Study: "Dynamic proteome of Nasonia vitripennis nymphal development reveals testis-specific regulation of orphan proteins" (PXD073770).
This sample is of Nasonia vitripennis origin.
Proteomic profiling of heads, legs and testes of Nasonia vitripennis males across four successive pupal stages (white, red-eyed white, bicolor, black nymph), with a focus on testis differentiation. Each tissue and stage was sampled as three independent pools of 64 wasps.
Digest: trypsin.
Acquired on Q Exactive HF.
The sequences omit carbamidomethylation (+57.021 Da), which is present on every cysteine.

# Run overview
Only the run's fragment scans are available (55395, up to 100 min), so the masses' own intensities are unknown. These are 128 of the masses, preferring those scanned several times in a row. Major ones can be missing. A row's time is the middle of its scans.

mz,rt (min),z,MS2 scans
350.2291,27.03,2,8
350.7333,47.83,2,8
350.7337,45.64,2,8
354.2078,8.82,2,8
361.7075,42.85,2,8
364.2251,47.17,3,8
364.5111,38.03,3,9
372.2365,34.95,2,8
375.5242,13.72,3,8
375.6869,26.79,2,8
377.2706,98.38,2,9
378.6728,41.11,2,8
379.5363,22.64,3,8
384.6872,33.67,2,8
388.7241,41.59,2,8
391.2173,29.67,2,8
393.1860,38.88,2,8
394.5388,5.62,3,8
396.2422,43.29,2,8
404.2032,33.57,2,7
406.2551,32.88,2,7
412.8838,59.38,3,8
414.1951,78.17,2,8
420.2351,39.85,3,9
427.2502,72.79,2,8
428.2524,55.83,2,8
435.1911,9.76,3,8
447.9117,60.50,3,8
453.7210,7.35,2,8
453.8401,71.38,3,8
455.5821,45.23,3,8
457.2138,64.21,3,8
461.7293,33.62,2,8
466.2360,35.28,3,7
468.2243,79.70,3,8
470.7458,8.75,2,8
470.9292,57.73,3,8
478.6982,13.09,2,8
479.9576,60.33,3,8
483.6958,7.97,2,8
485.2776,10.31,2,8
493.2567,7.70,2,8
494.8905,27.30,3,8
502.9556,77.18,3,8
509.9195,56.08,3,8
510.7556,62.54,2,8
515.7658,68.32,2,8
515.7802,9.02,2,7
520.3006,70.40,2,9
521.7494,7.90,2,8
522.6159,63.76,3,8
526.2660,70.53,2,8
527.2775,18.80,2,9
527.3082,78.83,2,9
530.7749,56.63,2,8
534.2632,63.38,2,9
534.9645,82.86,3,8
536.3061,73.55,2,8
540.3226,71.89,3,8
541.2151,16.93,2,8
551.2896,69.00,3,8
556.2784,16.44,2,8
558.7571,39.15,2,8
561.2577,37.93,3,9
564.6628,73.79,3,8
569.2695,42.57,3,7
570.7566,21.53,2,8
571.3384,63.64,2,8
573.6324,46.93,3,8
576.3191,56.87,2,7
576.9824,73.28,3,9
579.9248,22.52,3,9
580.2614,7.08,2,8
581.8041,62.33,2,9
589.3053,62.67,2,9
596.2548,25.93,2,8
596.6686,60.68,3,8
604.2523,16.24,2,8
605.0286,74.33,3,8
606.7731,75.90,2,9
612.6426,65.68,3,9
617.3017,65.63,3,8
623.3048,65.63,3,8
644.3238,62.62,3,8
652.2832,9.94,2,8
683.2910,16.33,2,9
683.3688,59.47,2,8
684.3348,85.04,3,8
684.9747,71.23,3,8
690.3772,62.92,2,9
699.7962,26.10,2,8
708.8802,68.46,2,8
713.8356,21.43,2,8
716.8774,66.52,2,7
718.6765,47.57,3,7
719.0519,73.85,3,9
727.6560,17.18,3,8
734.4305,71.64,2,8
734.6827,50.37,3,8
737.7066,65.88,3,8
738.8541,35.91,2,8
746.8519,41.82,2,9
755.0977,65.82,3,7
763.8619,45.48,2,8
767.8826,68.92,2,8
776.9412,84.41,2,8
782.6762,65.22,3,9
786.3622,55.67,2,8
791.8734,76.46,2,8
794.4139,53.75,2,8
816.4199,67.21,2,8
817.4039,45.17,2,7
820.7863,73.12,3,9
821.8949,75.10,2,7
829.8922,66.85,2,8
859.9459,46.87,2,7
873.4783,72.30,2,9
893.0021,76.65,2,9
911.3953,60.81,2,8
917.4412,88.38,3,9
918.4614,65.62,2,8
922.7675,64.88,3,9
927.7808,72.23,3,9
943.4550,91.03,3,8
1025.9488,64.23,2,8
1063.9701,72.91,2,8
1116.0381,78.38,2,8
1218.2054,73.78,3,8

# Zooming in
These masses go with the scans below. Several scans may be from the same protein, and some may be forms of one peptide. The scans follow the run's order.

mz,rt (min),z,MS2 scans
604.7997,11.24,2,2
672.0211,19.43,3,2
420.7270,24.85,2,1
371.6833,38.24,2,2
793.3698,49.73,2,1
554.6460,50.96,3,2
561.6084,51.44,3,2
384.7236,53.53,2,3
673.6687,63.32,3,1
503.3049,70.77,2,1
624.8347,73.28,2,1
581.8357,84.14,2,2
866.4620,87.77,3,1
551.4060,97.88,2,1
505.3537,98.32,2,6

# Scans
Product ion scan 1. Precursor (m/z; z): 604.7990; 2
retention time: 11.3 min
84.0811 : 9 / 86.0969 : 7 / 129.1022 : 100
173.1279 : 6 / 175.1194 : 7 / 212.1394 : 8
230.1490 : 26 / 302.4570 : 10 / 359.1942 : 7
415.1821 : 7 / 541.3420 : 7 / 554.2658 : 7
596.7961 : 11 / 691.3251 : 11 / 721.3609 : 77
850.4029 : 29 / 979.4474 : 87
Fragment annotation:
ion	m/z
y8	979.4474
y6	721.3609
y7	850.4029
b2	230.1490
imm(K-17)	84.0811
b2-18	212.1394
b3	359.1942
y9^2+	554.2658
y1	175.1194
Match: TKEEPQASYR (0.99)

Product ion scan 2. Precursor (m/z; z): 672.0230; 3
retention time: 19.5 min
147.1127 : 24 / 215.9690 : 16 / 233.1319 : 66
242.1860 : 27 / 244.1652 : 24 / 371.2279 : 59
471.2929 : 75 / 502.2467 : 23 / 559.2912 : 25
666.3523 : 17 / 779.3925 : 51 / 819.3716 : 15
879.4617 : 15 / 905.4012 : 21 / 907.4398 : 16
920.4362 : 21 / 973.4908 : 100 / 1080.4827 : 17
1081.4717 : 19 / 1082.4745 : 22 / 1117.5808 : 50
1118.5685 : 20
Fragment annotation: none made
Match: unknown

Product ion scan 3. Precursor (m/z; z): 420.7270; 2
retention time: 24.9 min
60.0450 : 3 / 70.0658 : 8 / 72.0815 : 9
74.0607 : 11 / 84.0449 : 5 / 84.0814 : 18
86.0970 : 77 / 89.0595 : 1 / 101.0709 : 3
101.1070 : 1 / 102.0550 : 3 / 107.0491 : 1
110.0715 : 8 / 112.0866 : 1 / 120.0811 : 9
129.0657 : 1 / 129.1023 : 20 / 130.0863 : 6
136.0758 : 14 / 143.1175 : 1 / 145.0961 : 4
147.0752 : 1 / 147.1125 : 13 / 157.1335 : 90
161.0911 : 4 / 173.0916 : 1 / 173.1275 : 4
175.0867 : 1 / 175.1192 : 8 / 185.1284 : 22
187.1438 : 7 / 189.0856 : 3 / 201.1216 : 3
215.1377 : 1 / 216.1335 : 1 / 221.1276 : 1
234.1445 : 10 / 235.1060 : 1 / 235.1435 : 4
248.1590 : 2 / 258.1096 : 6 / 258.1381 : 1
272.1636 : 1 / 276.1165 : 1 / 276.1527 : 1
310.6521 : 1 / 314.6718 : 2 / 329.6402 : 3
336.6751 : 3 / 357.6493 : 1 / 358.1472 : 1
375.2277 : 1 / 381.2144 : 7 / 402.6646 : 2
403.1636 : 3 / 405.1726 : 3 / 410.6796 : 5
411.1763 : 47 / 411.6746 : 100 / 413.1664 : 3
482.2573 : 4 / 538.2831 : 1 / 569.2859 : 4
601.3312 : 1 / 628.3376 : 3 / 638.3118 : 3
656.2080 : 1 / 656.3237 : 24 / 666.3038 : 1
Fragment annotation:
ion	m/z
a2	157.1335
imm(L/I)	86.0970
y6	656.3237
b2	185.1284
y1-18	129.1023
imm(K-17)	84.0814
y1	147.1125
imm(T)	74.0607
y2	234.1445
imm(F)	120.0811
y3	381.2144
y1-17	130.0863
internal-SST-18	258.1096
y5	569.2859
internal-ST-28	161.0911
internal-LS-28	173.1275
y4	482.2573
internal-ST	189.0856
internal-LS	201.1216
y6-18	638.3118
imm(S)	60.0450
b3	272.1636
imm(K)	101.1070
internal-SST	276.1165
y2-18	216.1335
internal-FS	235.1060
Match: ALSSTFSK (0.99)

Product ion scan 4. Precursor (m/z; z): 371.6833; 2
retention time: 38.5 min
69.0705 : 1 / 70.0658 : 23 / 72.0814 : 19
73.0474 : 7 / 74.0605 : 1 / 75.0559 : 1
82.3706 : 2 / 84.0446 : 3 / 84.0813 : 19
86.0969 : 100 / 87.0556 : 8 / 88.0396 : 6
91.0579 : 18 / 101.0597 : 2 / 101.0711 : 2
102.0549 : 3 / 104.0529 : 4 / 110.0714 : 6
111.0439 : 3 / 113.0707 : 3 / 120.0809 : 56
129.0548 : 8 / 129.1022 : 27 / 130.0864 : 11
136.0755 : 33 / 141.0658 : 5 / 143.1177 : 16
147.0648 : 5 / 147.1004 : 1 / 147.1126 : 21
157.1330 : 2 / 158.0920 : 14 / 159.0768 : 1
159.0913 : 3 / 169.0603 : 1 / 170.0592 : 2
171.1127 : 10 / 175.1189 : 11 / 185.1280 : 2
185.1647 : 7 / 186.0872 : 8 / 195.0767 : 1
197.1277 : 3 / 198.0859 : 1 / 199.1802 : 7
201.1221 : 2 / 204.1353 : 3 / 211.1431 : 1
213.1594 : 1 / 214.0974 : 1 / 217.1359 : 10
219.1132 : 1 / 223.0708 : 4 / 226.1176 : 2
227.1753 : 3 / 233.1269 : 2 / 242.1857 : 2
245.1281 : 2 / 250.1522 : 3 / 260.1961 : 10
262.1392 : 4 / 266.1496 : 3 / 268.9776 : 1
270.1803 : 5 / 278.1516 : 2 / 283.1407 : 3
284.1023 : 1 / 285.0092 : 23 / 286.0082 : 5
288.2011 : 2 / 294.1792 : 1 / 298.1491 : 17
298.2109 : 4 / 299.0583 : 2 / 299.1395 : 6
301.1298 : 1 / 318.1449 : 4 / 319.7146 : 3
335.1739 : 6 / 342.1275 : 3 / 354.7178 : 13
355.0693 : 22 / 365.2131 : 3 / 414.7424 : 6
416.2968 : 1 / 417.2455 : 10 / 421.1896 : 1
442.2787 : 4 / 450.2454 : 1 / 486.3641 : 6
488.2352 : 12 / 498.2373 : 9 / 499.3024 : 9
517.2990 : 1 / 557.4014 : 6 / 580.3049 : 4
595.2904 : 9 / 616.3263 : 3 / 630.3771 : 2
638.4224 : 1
Fragment annotation: none made
Match: not identified

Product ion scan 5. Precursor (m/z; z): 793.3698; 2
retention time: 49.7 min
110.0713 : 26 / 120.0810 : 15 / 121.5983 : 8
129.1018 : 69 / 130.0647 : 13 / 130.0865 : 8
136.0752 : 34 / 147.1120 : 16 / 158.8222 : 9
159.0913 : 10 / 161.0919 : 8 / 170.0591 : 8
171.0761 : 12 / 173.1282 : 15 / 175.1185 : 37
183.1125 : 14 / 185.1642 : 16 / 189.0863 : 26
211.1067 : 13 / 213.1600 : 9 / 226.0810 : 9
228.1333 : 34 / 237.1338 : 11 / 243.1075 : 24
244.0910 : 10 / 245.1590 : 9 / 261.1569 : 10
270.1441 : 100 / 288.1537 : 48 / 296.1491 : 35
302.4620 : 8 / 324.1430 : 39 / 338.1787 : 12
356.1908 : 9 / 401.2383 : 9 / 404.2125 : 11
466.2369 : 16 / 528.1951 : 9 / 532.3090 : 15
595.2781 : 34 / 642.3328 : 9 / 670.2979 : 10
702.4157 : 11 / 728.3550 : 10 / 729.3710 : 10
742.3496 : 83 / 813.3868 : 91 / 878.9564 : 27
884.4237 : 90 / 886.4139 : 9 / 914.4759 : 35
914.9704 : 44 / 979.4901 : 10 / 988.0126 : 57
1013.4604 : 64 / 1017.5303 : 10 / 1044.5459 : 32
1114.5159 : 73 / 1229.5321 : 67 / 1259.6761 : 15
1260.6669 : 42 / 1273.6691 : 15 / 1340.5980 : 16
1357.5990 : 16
Fragment annotation:
ion	m/z
y6	813.3868
y7	884.4237
y5	742.3496
y9	1114.5159
y10	1229.5321
y8	1013.4604
y1	175.1185
y4	595.2781
imm(Y)	136.0752
b2	228.1333
internal-NQ	243.1075
y11	1357.5990
y3	466.2369
imm(F)	120.0810
b2-17	211.1067
y2	338.1787
y11-18^2+	670.2979
internal-QD	244.0910
b3	356.1908
Match: LNQDTEAAFEQYR picked at isotope +1 (0.99)

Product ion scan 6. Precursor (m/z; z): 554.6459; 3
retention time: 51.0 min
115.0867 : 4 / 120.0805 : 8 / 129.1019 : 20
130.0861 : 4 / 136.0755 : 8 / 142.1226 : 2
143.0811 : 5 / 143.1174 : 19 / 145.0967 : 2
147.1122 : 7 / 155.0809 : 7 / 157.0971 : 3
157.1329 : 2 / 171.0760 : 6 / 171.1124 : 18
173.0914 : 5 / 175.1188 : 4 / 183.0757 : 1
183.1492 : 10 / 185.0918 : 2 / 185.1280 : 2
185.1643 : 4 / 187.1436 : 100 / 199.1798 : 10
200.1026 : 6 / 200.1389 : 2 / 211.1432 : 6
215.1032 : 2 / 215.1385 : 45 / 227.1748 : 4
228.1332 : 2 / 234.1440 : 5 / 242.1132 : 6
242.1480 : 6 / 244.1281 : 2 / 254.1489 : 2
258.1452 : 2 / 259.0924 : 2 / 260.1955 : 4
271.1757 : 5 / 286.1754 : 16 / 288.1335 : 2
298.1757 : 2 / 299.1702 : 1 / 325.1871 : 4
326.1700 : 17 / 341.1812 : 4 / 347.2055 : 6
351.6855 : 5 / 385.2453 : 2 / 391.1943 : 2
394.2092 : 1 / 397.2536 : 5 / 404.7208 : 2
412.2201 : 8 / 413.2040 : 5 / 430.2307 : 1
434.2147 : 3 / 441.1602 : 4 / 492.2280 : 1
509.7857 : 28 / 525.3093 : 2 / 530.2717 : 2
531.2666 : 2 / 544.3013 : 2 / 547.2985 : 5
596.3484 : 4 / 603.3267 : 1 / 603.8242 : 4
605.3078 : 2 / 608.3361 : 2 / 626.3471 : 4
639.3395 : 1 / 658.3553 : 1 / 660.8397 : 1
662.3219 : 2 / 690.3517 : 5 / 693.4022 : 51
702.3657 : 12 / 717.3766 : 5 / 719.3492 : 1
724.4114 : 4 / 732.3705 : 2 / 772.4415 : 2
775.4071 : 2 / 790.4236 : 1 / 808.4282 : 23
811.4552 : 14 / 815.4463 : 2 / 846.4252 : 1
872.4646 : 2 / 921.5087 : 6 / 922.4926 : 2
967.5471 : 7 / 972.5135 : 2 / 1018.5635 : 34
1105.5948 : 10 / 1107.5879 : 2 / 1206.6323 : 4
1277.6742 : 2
Fragment annotation:
ion	m/z
a2	187.1436
y6	693.4022
b2	215.1385
y9	1018.5635
y9^2+	509.7857
y7	808.4282
y1-18	129.1019
internal-AV-28	143.1174
internal-AV	171.1124
internal-PID	326.1700
b3	286.1754
internal-PI-28	183.1492
y10	1105.5948
y1	147.1122
internal-AT-18	155.0809
internal-AVA	242.1480
internal-PI	211.1432
y6^2+	347.2055
y8	921.5087
internal-AQ	200.1026
internal-AT	173.0914
y3	397.2536
internal-SPID	413.2040
internal-PAQHL	547.2985
b7-18	626.3471
y11	1206.6323
y5	596.3484
y2	260.1955
y1-17	130.0861
y11^2+	603.8242
internal-PAQH	434.2147
internal-SP-28	157.0971
internal-LA-28	157.1329
y7^2+	404.7208
y12	1277.6742
internal-AT-28	145.0967
internal-SPI	298.1757
internal-SP	185.0918
internal-LA	185.1280
y10-18^2+	544.3013
y4	525.3093
b4	385.2453
y7-18	790.4236
y12^2+	639.3395
Match: TLAVATSPIDPAQHLK (0.99)
Apparently also in the isolation window: EAEEFDKLPIEESK (3+), giving y2 234.1440, y4 492.2280, y5 605.3078, y6 702.3657, y7 815.4463

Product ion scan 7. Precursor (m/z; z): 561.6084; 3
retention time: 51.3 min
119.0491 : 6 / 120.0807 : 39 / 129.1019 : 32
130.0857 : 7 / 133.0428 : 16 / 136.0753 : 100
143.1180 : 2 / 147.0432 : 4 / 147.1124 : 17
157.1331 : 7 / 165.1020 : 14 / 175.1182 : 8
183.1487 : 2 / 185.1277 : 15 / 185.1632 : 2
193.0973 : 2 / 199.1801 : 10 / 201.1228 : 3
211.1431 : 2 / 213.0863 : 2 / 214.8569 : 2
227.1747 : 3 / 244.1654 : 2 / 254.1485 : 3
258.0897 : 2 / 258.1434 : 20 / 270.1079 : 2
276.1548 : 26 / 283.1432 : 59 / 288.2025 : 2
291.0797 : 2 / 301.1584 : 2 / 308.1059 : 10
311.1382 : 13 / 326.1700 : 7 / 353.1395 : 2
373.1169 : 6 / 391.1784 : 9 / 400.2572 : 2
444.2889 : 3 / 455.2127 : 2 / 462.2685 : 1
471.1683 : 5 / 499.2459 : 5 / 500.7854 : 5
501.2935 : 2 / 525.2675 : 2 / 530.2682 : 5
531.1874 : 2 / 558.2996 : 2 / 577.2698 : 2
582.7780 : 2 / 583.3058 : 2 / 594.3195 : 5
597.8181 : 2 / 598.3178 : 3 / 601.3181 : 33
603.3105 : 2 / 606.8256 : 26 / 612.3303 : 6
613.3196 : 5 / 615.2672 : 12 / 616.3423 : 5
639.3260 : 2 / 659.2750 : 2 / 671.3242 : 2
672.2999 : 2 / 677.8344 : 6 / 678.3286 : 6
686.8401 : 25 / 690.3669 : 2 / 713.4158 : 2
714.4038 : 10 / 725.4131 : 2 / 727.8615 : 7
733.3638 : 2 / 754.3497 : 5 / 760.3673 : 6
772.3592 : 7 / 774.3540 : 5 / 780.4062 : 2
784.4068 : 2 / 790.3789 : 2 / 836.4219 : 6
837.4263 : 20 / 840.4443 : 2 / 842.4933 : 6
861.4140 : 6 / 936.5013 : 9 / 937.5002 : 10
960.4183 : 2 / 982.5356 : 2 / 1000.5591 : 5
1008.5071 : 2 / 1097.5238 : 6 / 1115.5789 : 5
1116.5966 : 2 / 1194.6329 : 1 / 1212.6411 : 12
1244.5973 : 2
Fragment annotation:
ion	m/z
imm(Y)	136.0753
a2	283.1432
imm(F)	120.0807
y5	601.3181
y1-18	129.1019
y11^2+	606.8256
y2	276.1548
y12^2+	686.8401
y2-18	258.1434
y1	147.1124
imm(C(cam))	133.0428
b2	311.1382
y11	1212.6411
y6	714.4038
internal-FC	308.1059
y3	391.1784
y1-17	130.0857
internal-PID	326.1700
y12-17^2+	678.3286
internal-CPD	373.1169
y7	842.4933
y12-18^2+	677.8344
y13^2+	760.3673
internal-PDGTKL	612.3303
y9^2+	500.7854
y9	1000.5591
b3	471.1683
internal-PDGTK	499.2459
y11-17^2+	598.3178
y11-18^2+	597.8181
y10^2+	558.2996
internal-CP	258.0897
y5-18	583.3058
internal-PIDE	455.2127
internal-LP-28	183.1487
internal-PD	213.0863
y5^2+	301.1584
internal-LP	211.1431
internal-PDG	270.1079
internal-GTKL	400.2572
y11-18	1194.6329
Match: YFCPDGTKLPIDEK (0.99)

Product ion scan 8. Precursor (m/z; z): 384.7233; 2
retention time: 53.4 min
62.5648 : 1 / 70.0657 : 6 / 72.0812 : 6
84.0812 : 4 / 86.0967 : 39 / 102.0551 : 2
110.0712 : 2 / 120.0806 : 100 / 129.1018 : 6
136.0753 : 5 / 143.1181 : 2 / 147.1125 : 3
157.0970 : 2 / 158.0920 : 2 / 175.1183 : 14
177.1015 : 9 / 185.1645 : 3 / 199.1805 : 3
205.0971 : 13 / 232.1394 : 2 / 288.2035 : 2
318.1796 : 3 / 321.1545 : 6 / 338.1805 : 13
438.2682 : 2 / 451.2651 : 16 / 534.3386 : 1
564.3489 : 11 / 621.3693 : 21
Fragment annotation: none made
Match: unknown

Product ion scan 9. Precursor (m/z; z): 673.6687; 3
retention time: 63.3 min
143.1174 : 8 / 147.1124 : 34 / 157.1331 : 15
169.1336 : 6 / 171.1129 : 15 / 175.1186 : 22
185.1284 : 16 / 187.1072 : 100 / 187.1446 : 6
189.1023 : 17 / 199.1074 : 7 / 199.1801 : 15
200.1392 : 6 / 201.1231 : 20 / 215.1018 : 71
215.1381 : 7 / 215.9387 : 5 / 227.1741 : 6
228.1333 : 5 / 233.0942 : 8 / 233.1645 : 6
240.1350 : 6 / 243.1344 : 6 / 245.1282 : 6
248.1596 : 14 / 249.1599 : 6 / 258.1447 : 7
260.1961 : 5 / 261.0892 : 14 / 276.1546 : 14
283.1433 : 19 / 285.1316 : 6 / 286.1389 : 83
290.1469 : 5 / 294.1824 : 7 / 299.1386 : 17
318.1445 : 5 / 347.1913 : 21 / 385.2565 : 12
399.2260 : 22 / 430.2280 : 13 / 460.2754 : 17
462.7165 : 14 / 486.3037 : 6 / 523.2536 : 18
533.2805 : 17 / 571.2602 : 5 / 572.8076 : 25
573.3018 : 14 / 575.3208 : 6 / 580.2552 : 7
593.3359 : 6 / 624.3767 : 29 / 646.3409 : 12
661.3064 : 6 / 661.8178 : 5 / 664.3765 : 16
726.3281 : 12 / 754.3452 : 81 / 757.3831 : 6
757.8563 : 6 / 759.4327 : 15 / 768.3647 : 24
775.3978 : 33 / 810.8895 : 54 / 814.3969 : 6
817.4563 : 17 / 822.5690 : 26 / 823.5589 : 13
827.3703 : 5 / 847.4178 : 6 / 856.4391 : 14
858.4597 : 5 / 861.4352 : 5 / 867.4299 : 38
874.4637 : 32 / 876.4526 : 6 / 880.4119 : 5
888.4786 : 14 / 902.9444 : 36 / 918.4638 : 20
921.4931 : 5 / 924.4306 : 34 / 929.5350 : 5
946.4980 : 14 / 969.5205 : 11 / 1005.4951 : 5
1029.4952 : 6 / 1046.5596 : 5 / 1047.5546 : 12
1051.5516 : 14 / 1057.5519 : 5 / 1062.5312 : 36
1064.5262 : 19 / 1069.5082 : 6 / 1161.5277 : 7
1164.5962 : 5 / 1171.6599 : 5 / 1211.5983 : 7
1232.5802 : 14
Fragment annotation:
ion	m/z
a2	187.1072
b3	286.1389
y13^2+	754.3452
b2	215.1018
y14^2+	810.8895
y15^2+	867.4299
y16^2+	902.9444
y1	147.1124
b4	399.2260
y3	347.1913
y8	918.4638
y4	460.2754
y2	276.1546
a3	258.1447
y9	1046.5596
b11-17^2+	571.2602
Match: DVALLGECDKGCQLLAEK (0.99)

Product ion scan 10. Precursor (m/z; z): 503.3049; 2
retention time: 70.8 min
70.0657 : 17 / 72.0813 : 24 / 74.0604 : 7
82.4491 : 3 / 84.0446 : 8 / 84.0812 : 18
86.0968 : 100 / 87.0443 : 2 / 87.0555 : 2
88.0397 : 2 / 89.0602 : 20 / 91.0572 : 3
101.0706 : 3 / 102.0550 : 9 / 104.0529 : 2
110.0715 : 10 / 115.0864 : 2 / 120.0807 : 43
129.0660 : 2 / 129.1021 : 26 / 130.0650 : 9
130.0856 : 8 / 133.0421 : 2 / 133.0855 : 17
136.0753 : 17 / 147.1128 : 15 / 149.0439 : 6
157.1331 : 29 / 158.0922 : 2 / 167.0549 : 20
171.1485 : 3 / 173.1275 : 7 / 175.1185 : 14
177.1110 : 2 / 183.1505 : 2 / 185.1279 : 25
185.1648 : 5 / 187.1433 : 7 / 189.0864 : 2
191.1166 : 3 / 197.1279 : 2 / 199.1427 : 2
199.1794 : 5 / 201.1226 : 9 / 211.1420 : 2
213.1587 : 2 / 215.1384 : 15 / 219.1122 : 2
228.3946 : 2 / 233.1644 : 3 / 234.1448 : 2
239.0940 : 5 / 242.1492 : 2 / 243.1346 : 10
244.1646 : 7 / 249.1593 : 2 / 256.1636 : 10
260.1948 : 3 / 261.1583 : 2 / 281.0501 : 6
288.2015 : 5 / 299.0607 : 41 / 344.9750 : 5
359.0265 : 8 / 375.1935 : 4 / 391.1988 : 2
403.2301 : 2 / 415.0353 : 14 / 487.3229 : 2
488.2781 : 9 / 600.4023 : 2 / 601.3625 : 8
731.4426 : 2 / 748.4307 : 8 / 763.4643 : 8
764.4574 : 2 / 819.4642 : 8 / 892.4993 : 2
Fragment annotation:
ion	m/z
imm(L/I)	86.0968
y1-18	129.1021
imm(K-17)	84.0812
imm(Y)	136.0753
a2	215.1384
y1	147.1128
b2	243.1346
imm(E)	102.0550
y6	763.4643
imm(E-18)	84.0446
y1-17	130.0856
y4^2+	244.1646
y2	260.1948
y4	487.3229
y7	892.4993
imm(N)	87.0555
y5	600.4023
Match: LEYLNILK (0.99)

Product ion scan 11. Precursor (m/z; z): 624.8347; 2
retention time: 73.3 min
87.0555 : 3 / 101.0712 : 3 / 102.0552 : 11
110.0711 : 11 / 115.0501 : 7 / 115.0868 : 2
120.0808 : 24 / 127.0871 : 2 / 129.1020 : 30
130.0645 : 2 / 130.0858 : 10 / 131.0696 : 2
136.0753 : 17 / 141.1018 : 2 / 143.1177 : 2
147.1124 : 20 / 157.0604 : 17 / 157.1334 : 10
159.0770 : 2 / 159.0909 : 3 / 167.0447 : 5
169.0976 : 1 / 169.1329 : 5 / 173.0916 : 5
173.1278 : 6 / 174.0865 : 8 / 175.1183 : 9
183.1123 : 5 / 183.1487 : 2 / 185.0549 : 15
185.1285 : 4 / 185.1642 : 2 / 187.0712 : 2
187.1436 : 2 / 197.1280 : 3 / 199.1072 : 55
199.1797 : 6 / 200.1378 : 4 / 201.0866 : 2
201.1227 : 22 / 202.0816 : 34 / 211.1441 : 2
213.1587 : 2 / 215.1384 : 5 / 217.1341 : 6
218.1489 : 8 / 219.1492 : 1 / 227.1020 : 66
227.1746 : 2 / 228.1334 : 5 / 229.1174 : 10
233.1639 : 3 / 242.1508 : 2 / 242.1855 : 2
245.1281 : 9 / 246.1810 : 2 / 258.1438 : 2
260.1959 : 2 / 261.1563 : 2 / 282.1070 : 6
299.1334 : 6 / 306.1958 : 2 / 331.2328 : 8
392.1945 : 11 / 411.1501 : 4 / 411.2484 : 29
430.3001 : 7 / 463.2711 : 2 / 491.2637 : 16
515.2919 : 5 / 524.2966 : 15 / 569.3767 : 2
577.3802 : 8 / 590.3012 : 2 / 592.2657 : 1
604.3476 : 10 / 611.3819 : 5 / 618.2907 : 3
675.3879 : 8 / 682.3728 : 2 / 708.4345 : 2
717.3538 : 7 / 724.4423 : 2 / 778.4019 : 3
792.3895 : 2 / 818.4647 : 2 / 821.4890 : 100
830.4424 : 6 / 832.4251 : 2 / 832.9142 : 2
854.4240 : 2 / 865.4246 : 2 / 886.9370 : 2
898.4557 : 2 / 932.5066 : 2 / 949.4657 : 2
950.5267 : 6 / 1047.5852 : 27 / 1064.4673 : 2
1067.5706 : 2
Fragment annotation:
ion	m/z
y7	821.4890
internal-PE	227.1020
internal-PE-28	199.1072
b2	202.0816
y1-18	129.1020
y7^2+	411.2484
y9	1047.5852
imm(F)	120.0808
y2-17	201.1227
y1	147.1124
internal-PFFV	491.2637
y9^2+	524.2966
b2-17	185.0549
internal-PFF	392.1945
imm(E)	102.0552
y1-17	130.0858
internal-PFFVL	604.3476
internal-LA-28	157.1334
internal-PF	245.1281
y3	331.2328
a2	174.0865
internal-PFFVLA	675.3879
y2	218.1489
y4	430.3001
internal-PEPFFV	717.3538
internal-PF-28	217.1341
b3-17	282.1070
b3	299.1334
y8	950.5267
y9-18^2+	515.2919
b4-17	411.1501
y2-18	200.1378
internal-LA	185.1285
internal-PEPFF	618.2907
imm(N)	87.0555
y6	724.4423
internal-VL-28	185.1642
internal-VL	213.1587
Match: SNPEPFFVLAK (0.99)

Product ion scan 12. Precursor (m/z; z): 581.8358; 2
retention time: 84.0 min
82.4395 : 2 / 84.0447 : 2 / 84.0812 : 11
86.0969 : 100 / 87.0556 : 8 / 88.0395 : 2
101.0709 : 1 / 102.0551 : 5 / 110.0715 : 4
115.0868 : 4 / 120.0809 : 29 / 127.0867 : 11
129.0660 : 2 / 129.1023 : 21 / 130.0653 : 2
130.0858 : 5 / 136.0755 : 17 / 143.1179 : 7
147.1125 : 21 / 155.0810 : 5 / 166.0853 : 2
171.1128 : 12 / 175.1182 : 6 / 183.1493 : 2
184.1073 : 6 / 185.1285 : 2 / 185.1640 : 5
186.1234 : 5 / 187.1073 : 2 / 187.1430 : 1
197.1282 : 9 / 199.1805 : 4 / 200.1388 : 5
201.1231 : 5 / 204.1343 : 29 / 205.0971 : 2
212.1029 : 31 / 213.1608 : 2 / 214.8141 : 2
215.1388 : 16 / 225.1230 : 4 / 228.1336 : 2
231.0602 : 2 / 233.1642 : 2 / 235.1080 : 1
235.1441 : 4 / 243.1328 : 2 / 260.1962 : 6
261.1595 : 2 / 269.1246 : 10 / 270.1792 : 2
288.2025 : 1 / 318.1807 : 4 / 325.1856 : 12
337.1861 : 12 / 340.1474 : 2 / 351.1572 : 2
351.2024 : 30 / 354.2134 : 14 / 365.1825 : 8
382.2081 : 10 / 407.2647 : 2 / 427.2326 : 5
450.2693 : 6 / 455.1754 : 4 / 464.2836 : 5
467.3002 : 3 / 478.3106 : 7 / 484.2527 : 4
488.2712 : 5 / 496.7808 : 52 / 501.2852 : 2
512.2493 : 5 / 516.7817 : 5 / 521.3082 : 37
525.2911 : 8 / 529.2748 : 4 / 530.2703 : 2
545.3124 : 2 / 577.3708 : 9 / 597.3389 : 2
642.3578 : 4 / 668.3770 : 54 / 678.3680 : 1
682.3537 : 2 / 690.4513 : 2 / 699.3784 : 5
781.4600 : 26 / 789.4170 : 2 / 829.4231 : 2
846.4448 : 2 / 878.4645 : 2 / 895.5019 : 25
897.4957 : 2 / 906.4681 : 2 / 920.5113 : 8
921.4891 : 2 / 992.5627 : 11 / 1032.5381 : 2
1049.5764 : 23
Fragment annotation:
ion	m/z
imm(L/I)	86.0969
y6	668.3770
y9^2+	496.7808
y5	521.3082
internal-PN	212.1029
y3	351.2024
imm(F)	120.0809
y2	204.1343
y7	781.4600
y8	895.5019
y10	1049.5764
y1	147.1125
y1-18	129.1023
a4	354.2134
internal-PNL	325.1856
b2	171.1128
internal-GP-28	127.0867
y9	992.5627
imm(K-17)	84.0812
internal-GPN	269.1246
b4	382.2081
b4-17	365.1825
imm(N)	87.0556
y10^2+	525.2911
a2	143.1179
internal-PN-28	184.1073
internal-NL-28	200.1388
internal-GP	155.0810
y9-17^2+	488.2712
b7	699.3784
y4	464.2836
y10-17^2+	516.7817
y1-17	130.0858
y2-18	186.1234
b6	642.3578
internal-LFG	318.1807
internal-PNLFG	529.2748
internal-NL	228.1336
y5^2+	261.1595
internal-FG	205.0971
b7-17	682.3537
y2-17	187.1073
Match: IGPNLFGIFGK (0.99)
Apparently also in the isolation window: EIDDIVAFLK (2+), giving b2 243.1328, y2 260.1962, y3 407.2647, y5 577.3708, y6 690.4513, y8 920.5113

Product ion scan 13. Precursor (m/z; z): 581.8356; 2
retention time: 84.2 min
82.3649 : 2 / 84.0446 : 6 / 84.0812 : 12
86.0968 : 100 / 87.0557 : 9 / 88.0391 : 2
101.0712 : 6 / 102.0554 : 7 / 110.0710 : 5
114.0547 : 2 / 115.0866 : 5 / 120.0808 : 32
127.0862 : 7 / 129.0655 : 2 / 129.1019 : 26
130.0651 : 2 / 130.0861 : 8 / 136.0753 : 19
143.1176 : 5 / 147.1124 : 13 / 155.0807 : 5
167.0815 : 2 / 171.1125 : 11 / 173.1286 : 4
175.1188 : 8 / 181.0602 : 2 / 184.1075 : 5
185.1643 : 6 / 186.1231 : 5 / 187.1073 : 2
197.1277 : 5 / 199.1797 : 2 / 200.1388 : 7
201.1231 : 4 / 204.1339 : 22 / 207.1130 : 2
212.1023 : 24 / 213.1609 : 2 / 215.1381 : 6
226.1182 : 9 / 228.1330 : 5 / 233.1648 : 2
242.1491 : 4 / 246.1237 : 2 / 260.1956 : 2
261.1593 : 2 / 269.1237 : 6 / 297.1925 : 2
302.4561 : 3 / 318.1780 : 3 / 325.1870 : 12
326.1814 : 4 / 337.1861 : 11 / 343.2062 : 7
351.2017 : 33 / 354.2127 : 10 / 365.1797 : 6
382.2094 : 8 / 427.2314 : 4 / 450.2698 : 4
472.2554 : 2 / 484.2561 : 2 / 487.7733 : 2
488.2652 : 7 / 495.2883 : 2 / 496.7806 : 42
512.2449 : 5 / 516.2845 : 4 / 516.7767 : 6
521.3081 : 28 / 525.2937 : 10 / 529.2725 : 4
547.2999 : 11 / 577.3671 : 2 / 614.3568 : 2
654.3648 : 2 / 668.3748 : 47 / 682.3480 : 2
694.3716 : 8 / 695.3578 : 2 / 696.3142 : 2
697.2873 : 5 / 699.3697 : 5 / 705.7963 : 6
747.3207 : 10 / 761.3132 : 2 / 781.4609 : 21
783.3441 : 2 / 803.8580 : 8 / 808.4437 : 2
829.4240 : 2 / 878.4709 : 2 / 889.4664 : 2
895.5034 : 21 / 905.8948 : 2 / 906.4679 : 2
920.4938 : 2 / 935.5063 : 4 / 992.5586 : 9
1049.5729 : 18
Same precursor as scan 12 and at about the same time. Shared peaks include scan 12's y5^2+, y6, y7, y8, y9, y9^2+, y10 and y10^2+.
Fragment annotation:
ion	m/z
imm(L/I)	86.0968
y6	668.3748
y9^2+	496.7806
y3	351.2017
imm(F)	120.0808
y5	521.3081
y1-18	129.1019
internal-PN	212.1023
y2	204.1339
y8	895.5034
y7	781.4609
y10	1049.5729
y1	147.1124
internal-PNL	325.1870
imm(K-17)	84.0812
b2	171.1125
y10^2+	525.2937
a4	354.2127
y9	992.5586
imm(N)	87.0557
b4	382.2094
y1-17	130.0861
y9-17^2+	488.2652
internal-NL-28	200.1388
internal-GP-28	127.0862
y10-17^2+	516.7767
b4-17	365.1797
internal-GPN	269.1237
internal-NL	228.1330
a2	143.1176
internal-GP	155.0807
y2-18	186.1231
internal-PN-28	184.1075
internal-PNLFG	529.2725
y6-17^2+	326.1814
internal-LFG	318.1780
b7-17	682.3480
y2-17	187.1073
y8-17	878.4709
b5	495.2883
internal-PNLF	472.2554
y5^2+	261.1593
Match: IGPNLFGIFGK (0.99)

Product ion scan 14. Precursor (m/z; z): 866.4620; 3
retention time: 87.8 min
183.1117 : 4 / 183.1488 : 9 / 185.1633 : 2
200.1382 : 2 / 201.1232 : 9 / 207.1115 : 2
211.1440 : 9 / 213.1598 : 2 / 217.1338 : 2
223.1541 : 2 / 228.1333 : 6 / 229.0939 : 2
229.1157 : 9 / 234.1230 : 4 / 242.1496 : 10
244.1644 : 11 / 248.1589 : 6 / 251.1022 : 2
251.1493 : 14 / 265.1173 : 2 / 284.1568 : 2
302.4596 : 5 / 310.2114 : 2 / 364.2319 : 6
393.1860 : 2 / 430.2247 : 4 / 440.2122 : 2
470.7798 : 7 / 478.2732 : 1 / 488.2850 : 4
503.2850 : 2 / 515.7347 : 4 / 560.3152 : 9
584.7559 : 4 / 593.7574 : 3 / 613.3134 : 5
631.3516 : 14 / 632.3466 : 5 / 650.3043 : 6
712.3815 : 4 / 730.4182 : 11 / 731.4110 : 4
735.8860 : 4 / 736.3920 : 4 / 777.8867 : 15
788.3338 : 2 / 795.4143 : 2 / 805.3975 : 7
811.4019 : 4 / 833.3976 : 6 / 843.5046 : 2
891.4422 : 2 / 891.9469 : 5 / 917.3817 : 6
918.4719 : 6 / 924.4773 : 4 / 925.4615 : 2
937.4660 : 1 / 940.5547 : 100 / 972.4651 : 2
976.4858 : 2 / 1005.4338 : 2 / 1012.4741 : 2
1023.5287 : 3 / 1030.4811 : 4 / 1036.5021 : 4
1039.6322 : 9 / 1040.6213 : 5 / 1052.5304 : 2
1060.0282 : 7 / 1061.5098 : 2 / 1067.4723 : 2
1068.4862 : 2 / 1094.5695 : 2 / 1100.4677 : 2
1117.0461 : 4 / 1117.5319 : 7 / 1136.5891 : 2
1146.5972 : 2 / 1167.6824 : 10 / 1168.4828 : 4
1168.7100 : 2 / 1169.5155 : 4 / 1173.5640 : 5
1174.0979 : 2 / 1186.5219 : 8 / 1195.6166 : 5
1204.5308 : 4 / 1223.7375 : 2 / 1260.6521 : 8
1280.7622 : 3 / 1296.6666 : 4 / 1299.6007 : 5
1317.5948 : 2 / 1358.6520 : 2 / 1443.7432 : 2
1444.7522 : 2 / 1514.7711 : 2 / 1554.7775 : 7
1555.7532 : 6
Fragment annotation:
ion	m/z
y9	940.5547
y6	631.3516
y7	730.4182
y11	1167.6824
y10	1039.6322
y5	560.3152
b11-18	1186.5219
y9^2+	470.7798
b8	917.3817
internal-VAG	228.1333
b12-18	1299.6007
b9	1030.4811
b11	1204.5308
b4	430.2247
y12	1280.7622
internal-VPL	310.2114
b12	1317.5948
b3-18	284.1568
y8	843.5046
y4	503.2850
b10-17	1100.4677
b7	788.3338
Match: TSIQDQDELSSLLQVPLVAGTINR (0.99)

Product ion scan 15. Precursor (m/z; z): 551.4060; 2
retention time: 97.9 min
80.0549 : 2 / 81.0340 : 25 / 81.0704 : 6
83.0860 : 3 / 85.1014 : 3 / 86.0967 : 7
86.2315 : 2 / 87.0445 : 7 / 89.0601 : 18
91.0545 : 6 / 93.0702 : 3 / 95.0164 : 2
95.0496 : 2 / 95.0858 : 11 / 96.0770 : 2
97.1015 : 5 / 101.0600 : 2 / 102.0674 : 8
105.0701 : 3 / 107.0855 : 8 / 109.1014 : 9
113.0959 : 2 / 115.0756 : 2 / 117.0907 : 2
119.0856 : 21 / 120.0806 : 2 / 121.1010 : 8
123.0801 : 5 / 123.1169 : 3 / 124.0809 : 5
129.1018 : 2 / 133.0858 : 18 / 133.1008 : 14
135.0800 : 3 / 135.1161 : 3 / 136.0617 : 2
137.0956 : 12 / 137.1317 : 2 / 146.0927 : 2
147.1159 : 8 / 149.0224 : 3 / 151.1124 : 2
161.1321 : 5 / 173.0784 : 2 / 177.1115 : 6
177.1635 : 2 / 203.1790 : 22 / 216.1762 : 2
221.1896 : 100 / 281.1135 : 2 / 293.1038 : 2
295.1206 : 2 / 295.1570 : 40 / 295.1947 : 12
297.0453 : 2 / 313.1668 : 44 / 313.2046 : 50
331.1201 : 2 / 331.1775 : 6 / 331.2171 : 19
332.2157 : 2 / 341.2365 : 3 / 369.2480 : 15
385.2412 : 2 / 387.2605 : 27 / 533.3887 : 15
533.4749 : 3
Fragment annotation: none made
Match: no peptide assigned

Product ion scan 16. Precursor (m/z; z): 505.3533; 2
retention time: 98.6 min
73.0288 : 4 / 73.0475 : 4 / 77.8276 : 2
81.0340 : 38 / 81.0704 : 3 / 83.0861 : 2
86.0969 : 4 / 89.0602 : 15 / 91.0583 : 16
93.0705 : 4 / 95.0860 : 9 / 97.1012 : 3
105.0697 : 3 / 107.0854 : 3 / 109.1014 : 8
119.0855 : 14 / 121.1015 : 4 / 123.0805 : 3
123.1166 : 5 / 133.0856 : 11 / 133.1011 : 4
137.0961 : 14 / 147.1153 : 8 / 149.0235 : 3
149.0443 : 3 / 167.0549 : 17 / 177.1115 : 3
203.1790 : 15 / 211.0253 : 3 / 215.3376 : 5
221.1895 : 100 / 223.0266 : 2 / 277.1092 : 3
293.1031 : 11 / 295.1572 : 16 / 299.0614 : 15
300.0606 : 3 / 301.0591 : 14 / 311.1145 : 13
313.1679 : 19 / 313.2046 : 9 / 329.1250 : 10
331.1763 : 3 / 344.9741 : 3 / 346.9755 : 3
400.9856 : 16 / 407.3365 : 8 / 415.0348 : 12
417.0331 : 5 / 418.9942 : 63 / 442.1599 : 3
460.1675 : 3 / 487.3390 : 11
Fragment annotation: none made
Match: unknown

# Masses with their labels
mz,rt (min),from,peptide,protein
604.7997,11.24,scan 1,TKEEPQASYR,Transferrin (A0A7M7QMN1)
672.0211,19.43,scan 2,unknown,-
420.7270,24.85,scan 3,ALSSTFSK,Transferrin (A0A7M7QMN1)
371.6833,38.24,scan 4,unknown,-
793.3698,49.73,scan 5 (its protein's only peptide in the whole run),LNQDTEAAFEQYR picked at isotope +1,Dynein axonemal assembly factor 1 homolog (A0A7M7G7Y8) (rests on one peptide)
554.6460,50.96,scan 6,TLAVATSPIDPAQHLK,Transferrin (A0A7M7QMN1)
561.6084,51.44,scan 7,YFCPDGTKLPIDEK,Transferrin (A0A7M7QMN1)
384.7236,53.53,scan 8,unknown,-
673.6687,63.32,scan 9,DVALLGECDKGCQLLAEK,Deacetylase sirtuin-type domain-containing protein (A0A7M7J8K6)
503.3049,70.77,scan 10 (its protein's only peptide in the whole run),LEYLNILK,Dynein axonemal assembly factor 1 homolog (A0A7M7G7Y8) (rests on one peptide)
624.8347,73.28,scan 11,SNPEPFFVLAK,Deacetylase sirtuin-type domain-containing protein (A0A7M7J8K6)
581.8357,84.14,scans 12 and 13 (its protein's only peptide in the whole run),IGPNLFGIFGK,Cytochrome c domain-containing protein (A0A7M7Q3L8) (rests on one peptide)
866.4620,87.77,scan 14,TSIQDQDELSSLLQVPLVAGTINR,Eukaryotic translation initiation factor 6 (A0A7M6UW44)
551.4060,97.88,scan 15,unknown,-
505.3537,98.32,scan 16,unknown,-

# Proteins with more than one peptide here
- Scans 1, 3, 6 and 7: 4 peptides of Transferrin (A0A7M7QMN1). These scans cover residues 107-116, 181-188, 295-308 and 363-378 of its 724 residues.
- Scans 5 and 10: 2 peptides of Dynein axonemal assembly factor 1 homolog (100123021, A0A7M7G7Y8). These scans cover residues 46-53 and 262-274 of its 563 residues.
- Scans 9 and 11: 2 peptides of Deacetylase sirtuin-type domain-containing protein (A0A7M7J8K6). These scans cover residues 173-183 and 361-378 of its 434 residues.